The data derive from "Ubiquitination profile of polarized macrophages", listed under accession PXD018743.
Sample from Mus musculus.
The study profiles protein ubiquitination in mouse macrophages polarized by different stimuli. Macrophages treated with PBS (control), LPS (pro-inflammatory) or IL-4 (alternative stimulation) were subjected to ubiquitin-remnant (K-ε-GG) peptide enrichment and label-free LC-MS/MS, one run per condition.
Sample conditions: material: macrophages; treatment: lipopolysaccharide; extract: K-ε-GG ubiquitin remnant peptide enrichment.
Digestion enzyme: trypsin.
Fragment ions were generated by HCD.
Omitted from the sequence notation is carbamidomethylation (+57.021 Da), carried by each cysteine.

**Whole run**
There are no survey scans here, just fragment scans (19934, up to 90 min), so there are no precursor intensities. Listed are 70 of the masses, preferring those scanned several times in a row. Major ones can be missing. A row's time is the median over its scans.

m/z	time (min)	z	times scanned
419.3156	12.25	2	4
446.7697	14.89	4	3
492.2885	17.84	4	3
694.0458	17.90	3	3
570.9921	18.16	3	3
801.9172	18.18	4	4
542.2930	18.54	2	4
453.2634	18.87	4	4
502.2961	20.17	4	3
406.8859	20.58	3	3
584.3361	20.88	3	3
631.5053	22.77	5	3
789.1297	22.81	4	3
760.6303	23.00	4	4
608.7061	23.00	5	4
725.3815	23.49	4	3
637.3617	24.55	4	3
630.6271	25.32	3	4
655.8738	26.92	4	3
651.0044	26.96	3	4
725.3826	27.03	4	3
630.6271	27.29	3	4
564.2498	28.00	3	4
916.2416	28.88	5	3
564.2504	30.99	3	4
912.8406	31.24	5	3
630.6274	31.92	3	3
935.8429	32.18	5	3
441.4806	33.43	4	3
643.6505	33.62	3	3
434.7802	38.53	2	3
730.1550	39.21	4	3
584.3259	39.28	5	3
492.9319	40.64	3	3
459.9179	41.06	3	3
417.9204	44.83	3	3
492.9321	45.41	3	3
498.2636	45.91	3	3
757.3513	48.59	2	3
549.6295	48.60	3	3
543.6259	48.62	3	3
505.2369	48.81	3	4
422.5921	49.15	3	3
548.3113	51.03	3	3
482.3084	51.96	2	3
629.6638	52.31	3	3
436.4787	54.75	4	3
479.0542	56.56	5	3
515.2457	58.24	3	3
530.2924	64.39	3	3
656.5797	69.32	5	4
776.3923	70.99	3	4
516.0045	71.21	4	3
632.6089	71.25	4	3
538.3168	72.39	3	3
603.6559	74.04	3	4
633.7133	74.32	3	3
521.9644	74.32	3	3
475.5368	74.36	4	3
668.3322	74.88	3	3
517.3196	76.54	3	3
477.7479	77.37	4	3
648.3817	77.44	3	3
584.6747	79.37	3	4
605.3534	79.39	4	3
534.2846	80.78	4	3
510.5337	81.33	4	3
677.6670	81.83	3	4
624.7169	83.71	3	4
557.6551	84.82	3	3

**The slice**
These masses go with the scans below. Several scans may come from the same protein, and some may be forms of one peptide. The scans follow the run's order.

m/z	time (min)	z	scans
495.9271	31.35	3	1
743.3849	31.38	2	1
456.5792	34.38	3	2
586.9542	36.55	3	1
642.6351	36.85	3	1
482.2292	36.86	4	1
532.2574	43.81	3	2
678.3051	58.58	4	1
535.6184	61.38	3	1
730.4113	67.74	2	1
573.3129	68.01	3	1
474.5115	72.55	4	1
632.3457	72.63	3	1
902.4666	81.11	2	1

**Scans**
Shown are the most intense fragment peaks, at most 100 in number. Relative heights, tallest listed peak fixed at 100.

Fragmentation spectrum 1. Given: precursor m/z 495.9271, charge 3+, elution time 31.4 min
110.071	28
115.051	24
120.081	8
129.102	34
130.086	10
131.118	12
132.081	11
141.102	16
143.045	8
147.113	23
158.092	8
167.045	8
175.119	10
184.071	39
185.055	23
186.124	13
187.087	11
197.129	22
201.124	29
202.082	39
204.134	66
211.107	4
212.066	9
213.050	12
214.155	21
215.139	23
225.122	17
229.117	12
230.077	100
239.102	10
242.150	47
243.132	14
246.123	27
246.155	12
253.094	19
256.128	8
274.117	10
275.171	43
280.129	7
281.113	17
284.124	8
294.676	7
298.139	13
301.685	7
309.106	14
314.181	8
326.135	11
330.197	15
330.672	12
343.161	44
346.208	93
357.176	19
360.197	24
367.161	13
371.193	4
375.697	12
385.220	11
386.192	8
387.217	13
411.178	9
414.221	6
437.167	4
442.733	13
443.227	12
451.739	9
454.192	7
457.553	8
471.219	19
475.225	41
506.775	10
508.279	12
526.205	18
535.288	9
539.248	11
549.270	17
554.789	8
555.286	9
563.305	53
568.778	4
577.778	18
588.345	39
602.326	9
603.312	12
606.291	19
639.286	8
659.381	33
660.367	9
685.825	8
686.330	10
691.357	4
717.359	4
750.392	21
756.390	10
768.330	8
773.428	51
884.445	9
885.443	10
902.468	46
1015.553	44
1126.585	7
Assignment: NDIQLENAK[GG]AAGK - 0.99
Matched peaks:
129.10 y1-H2O
130.09 y1-NH3
147.11 y1
186.12 y2-H2O
201.12 internal DI-CO
202.08 a2
204.13 y2
212.07 b2-H2O
213.05 b2-NH3
214.16 internal IQ-CO
215.14 internal LE-CO
225.12 internal LE-H2O
229.12 internal DI
230.08 b2
242.15 internal IQ
243.13 internal LE
275.17 y3
294.68 y5++
314.18 internal AK[GG]
326.14 b3-NH3
330.20 y6++
343.16 b3
346.21 y4
357.18 internal DIQ
371.19 internal QLE
385.22 internal AK[GG]A
387.22 y7++
442.73 y8-H2O++
443.23 y8-NH3++
451.74 y8++
454.19 b4-NH3
471.22 b4
508.28 y9++
563.31 y10-H2O++
588.35 y5
659.38 y6
773.43 y7
885.44 y8-NH3
902.47 y8
1015.55 y9
1126.59 y10-NH3

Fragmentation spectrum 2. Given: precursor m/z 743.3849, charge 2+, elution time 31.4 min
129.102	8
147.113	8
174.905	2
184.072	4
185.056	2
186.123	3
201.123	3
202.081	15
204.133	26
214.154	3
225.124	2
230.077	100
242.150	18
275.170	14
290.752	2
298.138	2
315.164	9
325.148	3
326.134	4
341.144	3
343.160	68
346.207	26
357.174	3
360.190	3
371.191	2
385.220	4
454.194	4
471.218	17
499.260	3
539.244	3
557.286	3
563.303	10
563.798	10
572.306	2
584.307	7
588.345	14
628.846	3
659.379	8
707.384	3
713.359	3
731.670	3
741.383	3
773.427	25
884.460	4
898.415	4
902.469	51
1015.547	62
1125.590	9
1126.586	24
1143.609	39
The same neutral mass as scan 1, at another charge and at about the same time. Recurring here: scan 1's y2, y3, y4, y5, y6, y7, y8 and y9.
Assignment: NDIQLENAK[GG]AAGK - 0.99
Matched peaks:
129.10 y1-H2O
147.11 y1
186.12 y2-H2O
202.08 a2
204.13 y2
214.15 internal IQ-CO
230.08 b2
242.15 internal IQ
275.17 y3
315.16 a3
325.15 b3-H2O
326.13 b3-NH3
343.16 b3
346.21 y4
357.17 internal DIQ
371.19 internal QLE
385.22 internal AK[GG]A
454.19 b4-NH3
471.22 b4
499.26 internal NAK[GG]A
563.30 y10-H2O++
563.80 y10-NH3++
572.31 y10++
584.31 b5
588.35 y5
628.85 y11++
659.38 y6
773.43 y7
884.46 y8-H2O
898.42 b8
902.47 y8
1015.55 y9
1125.59 y10-H2O
1126.59 y10-NH3
1143.61 y10

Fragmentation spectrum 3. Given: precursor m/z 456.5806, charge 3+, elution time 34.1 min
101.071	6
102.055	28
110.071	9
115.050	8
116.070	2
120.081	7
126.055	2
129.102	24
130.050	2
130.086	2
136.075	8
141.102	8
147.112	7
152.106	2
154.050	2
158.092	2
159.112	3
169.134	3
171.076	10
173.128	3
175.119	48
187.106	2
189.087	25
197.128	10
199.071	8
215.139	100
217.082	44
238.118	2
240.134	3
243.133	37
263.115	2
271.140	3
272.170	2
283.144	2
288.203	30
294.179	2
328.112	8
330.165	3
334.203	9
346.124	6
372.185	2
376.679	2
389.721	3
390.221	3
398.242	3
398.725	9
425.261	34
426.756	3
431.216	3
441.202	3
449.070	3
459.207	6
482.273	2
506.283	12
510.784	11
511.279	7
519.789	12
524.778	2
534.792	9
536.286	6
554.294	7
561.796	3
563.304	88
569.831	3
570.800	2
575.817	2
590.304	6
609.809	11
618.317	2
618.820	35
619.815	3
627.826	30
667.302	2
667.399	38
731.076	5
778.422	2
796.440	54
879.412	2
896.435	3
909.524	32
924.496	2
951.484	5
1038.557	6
Assignment: LESEIEK[GG]HIR - 0.99
Matched peaks:
102.06 imm. E
110.07 imm. H
158.09 y1-NH3
175.12 y1
189.09 internal ES-CO
199.07 internal ES-H2O
215.14 a2
217.08 internal ES
243.13 b2
288.20 y2
328.11 internal ESE-H2O
330.17 b3
334.20 y4++
346.12 internal ESE
372.19 internal EK[GG]
389.72 y5-H2O++
398.73 y5++
425.26 y3
431.22 a4
441.20 b4-H2O
459.21 b4
510.78 y7-H2O++
511.28 y7-NH3++
519.79 y7++
554.29 y8-H2O++
563.30 y8++
618.82 y9-H2O++
627.83 y9++
667.40 y4
796.44 y5
909.52 y6

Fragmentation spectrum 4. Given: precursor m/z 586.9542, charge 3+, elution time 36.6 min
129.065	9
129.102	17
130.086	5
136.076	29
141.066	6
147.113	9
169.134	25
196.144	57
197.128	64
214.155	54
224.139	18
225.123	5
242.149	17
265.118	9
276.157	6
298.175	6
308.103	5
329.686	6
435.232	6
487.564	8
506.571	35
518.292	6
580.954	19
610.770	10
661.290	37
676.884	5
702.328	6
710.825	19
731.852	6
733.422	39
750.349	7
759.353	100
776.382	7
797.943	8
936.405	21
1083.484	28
Assignment: QLPVTHFCEEK[GG]EK - 0.99
Matched peaks:
129.10 y1-H2O
130.09 y1-NH3
147.11 y1
169.13 internal PV-CO
197.13 internal PV
214.16 a2
224.14 b2-H2O
225.12 b2-NH3
242.15 b2
276.16 y2
298.18 internal PVT
308.10 internal FC
329.69 b6-H2O++
435.23 internal PVTH
506.57 y11+++
518.29 y3
580.95 precursor-H2O+++
610.77 y8++
661.29 y9++
710.83 y10++
750.35 y11-H2O++
759.35 y11++
776.38 y5
936.41 y6
1083.48 y7

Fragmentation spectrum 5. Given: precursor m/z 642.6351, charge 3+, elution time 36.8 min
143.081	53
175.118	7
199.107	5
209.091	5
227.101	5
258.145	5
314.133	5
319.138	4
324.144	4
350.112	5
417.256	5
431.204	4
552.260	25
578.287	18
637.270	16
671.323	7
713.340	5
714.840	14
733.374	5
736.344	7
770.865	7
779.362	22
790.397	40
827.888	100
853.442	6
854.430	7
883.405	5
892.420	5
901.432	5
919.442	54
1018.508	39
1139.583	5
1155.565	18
Assignment: AAEPESWHVEGGCVK[GG]R - 0.99
Matched peaks:
143.08 b2
175.12 y1
199.11 internal EP-CO
209.09 internal EP-H2O
227.10 internal EP
314.13 internal PES
324.14 internal WH
417.26 y2
552.26 y13+++
578.29 y9++
637.27 internal PESWH
671.32 y10++
714.84 y11++
733.37 y5
736.34 internal PESWHV
779.36 y12++
790.40 y6
827.89 y13++
883.41 y14-H2O++
901.43 y7-H2O
919.44 y7
1018.51 y8
1155.57 y9

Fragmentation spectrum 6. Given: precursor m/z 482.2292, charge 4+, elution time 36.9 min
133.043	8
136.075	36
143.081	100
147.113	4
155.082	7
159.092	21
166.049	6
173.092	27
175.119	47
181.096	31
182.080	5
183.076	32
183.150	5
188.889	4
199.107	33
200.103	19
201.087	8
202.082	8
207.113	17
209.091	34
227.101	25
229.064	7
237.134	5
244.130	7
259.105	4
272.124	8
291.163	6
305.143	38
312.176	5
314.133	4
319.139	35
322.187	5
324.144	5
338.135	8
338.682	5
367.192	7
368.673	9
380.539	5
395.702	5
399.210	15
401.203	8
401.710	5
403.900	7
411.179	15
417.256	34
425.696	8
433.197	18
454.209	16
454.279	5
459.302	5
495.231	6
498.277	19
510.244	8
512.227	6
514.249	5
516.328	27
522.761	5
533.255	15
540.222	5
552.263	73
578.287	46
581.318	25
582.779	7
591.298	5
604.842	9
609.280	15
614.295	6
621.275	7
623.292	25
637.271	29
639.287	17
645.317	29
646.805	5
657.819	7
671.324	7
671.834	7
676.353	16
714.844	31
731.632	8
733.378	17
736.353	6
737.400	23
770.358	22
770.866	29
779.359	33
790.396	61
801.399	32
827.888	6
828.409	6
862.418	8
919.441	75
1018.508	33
The same neutral mass as scan 5, in a different charge state and at about the same time. Shared peaks include that scan's y7, y8, y9++, y10++, y11++, y12++, y13++ and y13+++.
Assignment: AAEPESWHVEGGCVK[GG]R - 0.99
Matched peaks:
133.04 imm. C(cam)
143.08 b2
159.09 imm. W
173.09 internal AE-CO
175.12 y1
183.08 internal AE-H2O
199.11 internal EP-CO
201.09 internal AE
209.09 internal EP-H2O
227.10 internal EP
237.13 internal HV
244.13 a3
272.12 b3
314.13 internal PES
324.14 internal WH
338.68 y4++
367.19 y5++
395.70 y6++
411.18 internal SWH
417.26 y2
495.23 b9-H2O++
510.24 internal SWHV
516.33 y3
540.22 internal ESWH
552.26 y13+++
578.29 y9++
637.27 internal PESWH
671.32 y10++
676.35 y4
714.84 y11++
733.38 y5
770.36 y12-H2O++
770.87 y12-H2O++ isotope
779.36 y12++
790.40 y6
827.89 y13++
919.44 y7
1018.51 y8

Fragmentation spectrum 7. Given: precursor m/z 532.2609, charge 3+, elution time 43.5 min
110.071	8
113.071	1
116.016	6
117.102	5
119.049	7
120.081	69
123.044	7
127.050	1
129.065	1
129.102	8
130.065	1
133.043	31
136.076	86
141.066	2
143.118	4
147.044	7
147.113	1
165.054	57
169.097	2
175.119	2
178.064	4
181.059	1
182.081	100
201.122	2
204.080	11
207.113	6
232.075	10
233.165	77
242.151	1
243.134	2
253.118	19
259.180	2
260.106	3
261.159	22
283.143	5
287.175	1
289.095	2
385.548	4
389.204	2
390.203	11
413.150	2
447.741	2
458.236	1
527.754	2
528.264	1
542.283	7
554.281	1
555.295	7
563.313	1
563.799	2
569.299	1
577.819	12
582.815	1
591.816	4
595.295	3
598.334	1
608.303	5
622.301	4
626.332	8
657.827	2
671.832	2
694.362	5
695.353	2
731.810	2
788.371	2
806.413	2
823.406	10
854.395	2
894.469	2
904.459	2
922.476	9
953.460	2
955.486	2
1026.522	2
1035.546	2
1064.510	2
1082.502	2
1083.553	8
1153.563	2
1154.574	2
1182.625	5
Assignment: FIEVHK[GG]SGAVCAY - 0.99
Matched peaks:
110.07 imm. H
120.08 imm. F
129.07 internal GA
133.04 imm. C(cam)
136.08 imm. Y
182.08 y1
204.08 internal CA-CO
232.08 internal CA
233.17 a2
243.13 internal IE
253.12 y2
260.11 internal VC
261.16 b2
390.20 b3
413.15 y3
458.24 internal K[GG]SGA
542.28 b9++
582.82 b10-H2O++
591.82 b10++
598.33 a5
626.33 b5
671.83 b11++
1083.55 b9
1182.63 b10

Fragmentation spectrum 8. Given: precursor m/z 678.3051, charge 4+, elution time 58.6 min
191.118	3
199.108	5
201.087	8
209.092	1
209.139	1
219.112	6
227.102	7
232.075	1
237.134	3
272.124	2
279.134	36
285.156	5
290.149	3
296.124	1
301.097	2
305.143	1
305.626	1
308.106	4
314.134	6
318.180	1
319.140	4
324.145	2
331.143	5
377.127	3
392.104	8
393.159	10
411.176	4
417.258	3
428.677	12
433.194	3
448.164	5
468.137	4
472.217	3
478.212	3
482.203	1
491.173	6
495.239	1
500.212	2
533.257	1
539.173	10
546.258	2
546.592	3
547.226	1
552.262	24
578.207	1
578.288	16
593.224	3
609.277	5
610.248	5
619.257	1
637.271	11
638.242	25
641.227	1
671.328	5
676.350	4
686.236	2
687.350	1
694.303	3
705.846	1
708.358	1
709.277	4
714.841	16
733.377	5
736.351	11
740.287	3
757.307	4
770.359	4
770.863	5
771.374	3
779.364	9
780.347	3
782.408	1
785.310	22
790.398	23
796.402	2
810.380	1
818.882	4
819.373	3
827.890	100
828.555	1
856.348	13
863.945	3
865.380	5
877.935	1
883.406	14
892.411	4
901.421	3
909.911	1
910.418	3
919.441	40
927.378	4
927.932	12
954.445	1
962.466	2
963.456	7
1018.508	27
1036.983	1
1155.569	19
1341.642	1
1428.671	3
Against scan 6, the neutral mass is about 784.30 Da heavier. Recurring here: that scan's y7, y8, y9++, y10++, y11++, y12++, y13++ and y13+++. Shifted by that mass: scan 6's b2 to 927.38 (b8 here).
Assignment: FCCAVFAAEPESWHVEGGCVK[GG]R - 0.99
Matched peaks:
191.12 internal FA-CO
199.11 internal EP-CO
201.09 internal AE
209.09 internal EP-H2O
209.14 internal HV-CO
219.11 internal FA
227.10 internal EP
232.08 internal CA
237.13 internal HV
272.12 internal AAE
290.15 internal FAA
296.12 internal PES-H2O
308.11 b2
314.13 internal PES
318.18 internal AVF
324.15 internal WH
331.14 internal CAV
392.10 internal CCA
411.18 internal SWH
417.26 y2
468.14 b3
478.21 internal CAVF
491.17 internal CCAV
500.21 internal PESW
539.17 b4
552.26 y13+++
578.29 y9++
610.25 a5
637.27 internal PESWH
638.24 b5
671.33 y10++
676.35 y4
714.84 y11++
733.38 y5
770.36 y12-H2O++
770.86 y12-H2O++ isotope
779.36 y12++
785.31 b6
790.40 y6
818.88 y13-H2O++
819.37 y13-NH3++
827.89 y13++
856.35 b7
883.41 y14-H2O++
892.41 y14++
919.44 y7
927.38 b8
927.93 y15++
954.45 y16-H2O++
963.46 y16++
1018.51 y8
1036.98 y17++
1155.57 y9
1341.64 y10
1428.67 y11

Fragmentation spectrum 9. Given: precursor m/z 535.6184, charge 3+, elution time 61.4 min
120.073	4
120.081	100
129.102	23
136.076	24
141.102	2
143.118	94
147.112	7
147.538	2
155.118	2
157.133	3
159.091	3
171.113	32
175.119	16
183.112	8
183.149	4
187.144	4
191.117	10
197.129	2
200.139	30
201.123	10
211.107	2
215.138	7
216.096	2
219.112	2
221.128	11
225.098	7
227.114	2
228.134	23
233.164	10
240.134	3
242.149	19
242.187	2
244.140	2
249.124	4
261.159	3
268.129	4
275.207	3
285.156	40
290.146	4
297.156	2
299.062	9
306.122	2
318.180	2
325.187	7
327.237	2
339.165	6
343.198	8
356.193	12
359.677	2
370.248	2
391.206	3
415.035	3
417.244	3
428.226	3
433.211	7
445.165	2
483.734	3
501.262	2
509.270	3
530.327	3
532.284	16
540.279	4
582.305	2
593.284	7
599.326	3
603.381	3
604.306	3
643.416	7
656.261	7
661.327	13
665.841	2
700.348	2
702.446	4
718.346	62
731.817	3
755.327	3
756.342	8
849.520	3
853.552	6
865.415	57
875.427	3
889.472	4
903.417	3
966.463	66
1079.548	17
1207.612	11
Assignment: GLNLGAITFGEK[GG]DR - 0.99
Matched peaks:
120.08 imm. F
143.12 a2
171.11 b2
175.12 y1
187.14 internal IT-CO
197.13 internal IT-H2O
200.14 internal LN-CO
215.14 internal IT
221.13 internal TF-CO
228.13 internal LN
242.15 internal LGA
249.12 internal TF
268.13 b3-NH3
285.16 b3
290.15 y2
343.20 internal GAIT
356.19 internal NLGA
359.68 y5++
433.21 y6++
483.73 y7++
509.27 b6-NH3
532.28 y3
540.28 y8++
604.31 y10++
661.33 y4
718.35 y5
865.42 y6
966.46 y7
1079.55 y8
1207.61 y10

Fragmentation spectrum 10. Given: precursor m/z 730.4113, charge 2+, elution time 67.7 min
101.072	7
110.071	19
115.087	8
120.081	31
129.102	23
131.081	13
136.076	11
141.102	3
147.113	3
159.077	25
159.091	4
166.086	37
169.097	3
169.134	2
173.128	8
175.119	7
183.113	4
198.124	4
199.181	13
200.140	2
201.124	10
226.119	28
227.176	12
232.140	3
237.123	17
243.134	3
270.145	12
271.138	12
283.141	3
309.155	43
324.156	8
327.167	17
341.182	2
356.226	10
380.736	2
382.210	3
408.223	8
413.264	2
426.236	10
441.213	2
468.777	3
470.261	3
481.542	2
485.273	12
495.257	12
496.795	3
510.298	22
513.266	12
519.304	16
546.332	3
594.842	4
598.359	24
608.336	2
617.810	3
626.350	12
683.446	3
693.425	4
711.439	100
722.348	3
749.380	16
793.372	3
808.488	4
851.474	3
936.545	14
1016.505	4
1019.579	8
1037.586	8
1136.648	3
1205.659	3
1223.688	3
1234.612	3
Assignment: IK[GG]ELLPQTVSAF - 0.99
Matched peaks:
101.07 imm. Q
120.08 imm. F
131.08 internal SA-CO
159.08 internal SA
166.09 y1
173.13 internal TV-CO
183.11 internal TV-H2O
198.12 internal PQ-CO
199.18 internal LL-CO
201.12 internal TV
226.12 internal PQ
227.18 internal LL
237.12 y2
243.13 internal EL
309.16 internal PQT-H2O
324.16 y3
327.17 internal PQT
356.23 b2
426.24 internal PQTV
468.78 b7++
485.27 b3
510.30 b8-H2O++
513.27 internal PQTVS
519.30 b8++
598.36 b4
683.45 a5
693.43 b5-H2O
711.44 b5
749.38 y7
808.49 b6
936.55 b7
1019.58 b8-H2O
1037.59 b8
1136.65 b9
1223.69 b10

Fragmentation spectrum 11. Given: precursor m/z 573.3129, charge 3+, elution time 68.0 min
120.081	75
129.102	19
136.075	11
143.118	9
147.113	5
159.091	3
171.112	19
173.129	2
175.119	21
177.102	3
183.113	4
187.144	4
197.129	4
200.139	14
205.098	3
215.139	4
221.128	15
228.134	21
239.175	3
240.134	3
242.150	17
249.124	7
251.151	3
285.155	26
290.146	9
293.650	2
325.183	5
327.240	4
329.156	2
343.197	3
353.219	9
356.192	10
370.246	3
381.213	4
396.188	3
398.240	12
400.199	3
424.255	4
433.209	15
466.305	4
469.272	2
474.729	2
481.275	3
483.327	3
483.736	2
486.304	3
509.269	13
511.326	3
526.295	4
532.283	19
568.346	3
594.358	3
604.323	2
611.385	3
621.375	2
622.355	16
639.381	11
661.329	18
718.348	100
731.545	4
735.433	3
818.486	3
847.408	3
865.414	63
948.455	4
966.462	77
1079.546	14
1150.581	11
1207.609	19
Against scan 9, the neutral mass is about 113.08 Da heavier. Shared peaks include that scan's y4, y5, y6, y6++, y7, y7++, y8 and y10. Moved by the same mass: scan 9's b3 to 398.24 (b4 here).
Assignment: LGLNLGAITFGEK[GG]DR - 0.99
Matched peaks:
120.08 imm. F
143.12 a2
171.11 b2
175.12 y1
177.10 internal FG-CO
187.14 internal IT-CO
197.13 internal IT-H2O
200.14 internal LN-CO
205.10 internal FG
215.14 internal IT
221.13 internal TF-CO
228.13 internal LN
242.15 internal LGA
249.12 internal TF
285.16 internal GLN
290.15 y2
343.20 internal GAIT
356.19 internal NLGA
370.25 a4
381.21 b4-NH3
398.24 b4
433.21 y6++
474.73 y7-H2O++
483.33 a5
483.74 y7++
511.33 b5
532.28 y3
568.35 b6
611.39 a7
621.38 b7-H2O
622.36 b7-NH3
639.38 b7
661.33 y4
718.35 y5
735.43 b8-NH3
847.41 y6-H2O
865.41 y6
948.46 y7-H2O
966.46 y7
1079.55 y8
1150.58 y9
1207.61 y10

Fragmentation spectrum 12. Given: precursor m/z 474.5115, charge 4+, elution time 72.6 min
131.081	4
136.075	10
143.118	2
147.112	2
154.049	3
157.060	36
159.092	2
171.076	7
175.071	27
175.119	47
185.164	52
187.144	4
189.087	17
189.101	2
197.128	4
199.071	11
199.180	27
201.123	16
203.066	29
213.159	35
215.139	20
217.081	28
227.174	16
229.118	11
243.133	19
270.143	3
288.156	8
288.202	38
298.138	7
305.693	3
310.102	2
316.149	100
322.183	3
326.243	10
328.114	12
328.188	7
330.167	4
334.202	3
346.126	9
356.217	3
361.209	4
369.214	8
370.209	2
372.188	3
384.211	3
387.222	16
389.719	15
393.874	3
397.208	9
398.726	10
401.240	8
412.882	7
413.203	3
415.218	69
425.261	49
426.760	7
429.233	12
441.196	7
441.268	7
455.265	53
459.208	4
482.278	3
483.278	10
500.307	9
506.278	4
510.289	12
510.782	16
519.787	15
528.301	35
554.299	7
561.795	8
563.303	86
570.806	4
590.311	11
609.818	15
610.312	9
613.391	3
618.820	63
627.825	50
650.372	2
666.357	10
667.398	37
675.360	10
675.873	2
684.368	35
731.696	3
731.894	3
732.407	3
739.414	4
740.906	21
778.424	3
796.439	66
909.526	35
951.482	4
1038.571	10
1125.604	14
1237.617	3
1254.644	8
Compared with scan 3, this peptide measures about 527.30 Da heavier. The peaks in common include that scan's y4, y4++, y5, y5++, y6, y7++, y8++ and y9++.
Assignment: SDLVLLESEIEK[GG]HIR - 0.99
Matched peaks:
175.07 a2
175.12 y1
185.16 internal LV-CO
189.09 internal ES-CO
199.07 internal ES-H2O
199.18 internal LL-CO
201.12 internal DL-CO
203.07 b2
213.16 internal LV
215.14 internal LE-CO
217.08 internal ES
227.17 internal LL
229.12 internal DL
243.13 internal LE
288.16 a3
288.20 y2
298.14 b3-H2O
316.15 b3
326.24 internal LVL
328.11 internal ESE-H2O
328.19 internal DLV
330.17 internal LES
334.20 y4++
346.13 internal ESE
356.22 internal LLE
372.19 internal EK[GG]
387.22 a4
389.72 y5-H2O++
397.21 b4-H2O
398.73 y5++
415.22 b4
425.26 y3
441.27 internal DLVL
455.27 y6++
459.21 internal LESE
500.31 a5
510.29 b5-H2O
510.78 y7-H2O++
519.79 y7++
528.30 b5
554.30 y8-H2O++
563.30 y8++
618.82 y9-H2O++
627.83 y9++
650.37 y4-NH3
667.40 y4
675.36 y10-H2O++
684.37 y10++
740.91 y11++
778.42 y5-H2O
796.44 y5
909.53 y6
1038.57 y7
1125.60 y8
1237.62 y9-NH3
1254.64 y9

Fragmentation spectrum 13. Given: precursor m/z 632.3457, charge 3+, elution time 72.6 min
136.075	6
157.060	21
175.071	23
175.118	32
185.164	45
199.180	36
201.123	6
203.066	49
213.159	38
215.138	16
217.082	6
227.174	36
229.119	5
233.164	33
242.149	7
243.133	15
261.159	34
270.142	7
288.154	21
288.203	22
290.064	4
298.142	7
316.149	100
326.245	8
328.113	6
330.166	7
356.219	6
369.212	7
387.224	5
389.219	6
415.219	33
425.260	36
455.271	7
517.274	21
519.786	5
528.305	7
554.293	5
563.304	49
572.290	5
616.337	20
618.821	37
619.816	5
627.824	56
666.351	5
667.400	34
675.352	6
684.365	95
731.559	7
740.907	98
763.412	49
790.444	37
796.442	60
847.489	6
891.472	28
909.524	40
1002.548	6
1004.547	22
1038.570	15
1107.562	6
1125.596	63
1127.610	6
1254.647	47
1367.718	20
Same neutral mass as scan 12, in a different charge state and at about the same time. Shared peaks include scan 12's y7, y7++, y8, y8++, y9, y9++, y10++ and y11++.
Assignment: SDLVLLESEIEK[GG]HIR - 0.99
Matched peaks:
175.07 a2
175.12 y1
185.16 internal LV-CO
199.18 internal LL-CO
201.12 internal DL-CO
203.07 b2
213.16 internal LV
215.14 internal LE-CO
217.08 internal ES
227.17 internal LL
229.12 internal DL
243.13 internal LE
288.15 a3
288.20 y2
298.14 b3-H2O
316.15 b3
326.25 internal LVL
330.17 internal LES
356.22 internal LLE
387.22 a4
415.22 b4
425.26 y3
455.27 y6++
519.79 y7++
528.31 b5
554.29 y8-H2O++
563.30 y8++
618.82 y9-H2O++
627.82 y9++
667.40 y4
675.35 y10-H2O++
684.37 y10++
740.91 y11++
790.44 y12++
796.44 y5
909.52 y6
1038.57 y7
1125.60 y8
1254.65 y9
1367.72 y10

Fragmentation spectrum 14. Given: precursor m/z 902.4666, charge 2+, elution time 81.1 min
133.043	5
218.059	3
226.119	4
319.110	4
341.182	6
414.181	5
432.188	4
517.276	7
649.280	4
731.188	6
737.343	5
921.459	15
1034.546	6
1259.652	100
Assignment: LGCTLPQLAIAW[Dioxidation]CLR - 0.35
Matched peaks:
133.04 imm. C(cam)
218.06 internal GC
226.12 internal PQ
414.18 b4-H2O
432.19 b4
649.28 y4-NH3
737.34 y5
921.46 y7
1034.55 y8
1259.65 y10

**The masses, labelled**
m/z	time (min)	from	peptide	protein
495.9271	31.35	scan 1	NDIQLENAK[GG]AAGK	Slfn2
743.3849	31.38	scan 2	NDIQLENAK[GG]AAGK	Slfn2
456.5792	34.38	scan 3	LESEIEK[GG]HIR	Slfn2
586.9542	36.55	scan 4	QLPVTHFCEEK[GG]EK	Slfn2
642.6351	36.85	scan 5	AAEPESWHVEGGCVK[GG]R	Slfn2
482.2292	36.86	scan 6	AAEPESWHVEGGCVK[GG]R	Slfn2
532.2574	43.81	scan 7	FIEVHK[GG]SGAVCAY	Slfn2
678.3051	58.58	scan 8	FCCAVFAAEPESWHVEGGCVK[GG]R	Slfn2
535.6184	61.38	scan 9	GLNLGAITFGEK[GG]DR	Slfn2
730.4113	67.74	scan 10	IK[GG]ELLPQTVSAF	Slfn2
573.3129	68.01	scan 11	LGLNLGAITFGEK[GG]DR	Slfn2
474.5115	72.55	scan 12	SDLVLLESEIEK[GG]HIR	Slfn2
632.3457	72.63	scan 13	SDLVLLESEIEK[GG]HIR	Slfn2
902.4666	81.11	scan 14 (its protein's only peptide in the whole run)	LGCTLPQLAIAW[Dioxidation]CLR (only a guess)	Kcnab2, if the peptide is right (rests on one peptide)

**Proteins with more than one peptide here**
- Scans 1, 2, 3, 4, 5, 6, 7, 8, 9, 10, 11, 12 and 13: 10 peptides of Schlafen family member 2 (Slfn2, Q9Z0I6). These scans cover residues 18-30, 44-58, 248-259, 286-313, 320-332 and 341-362 of its 378 residues.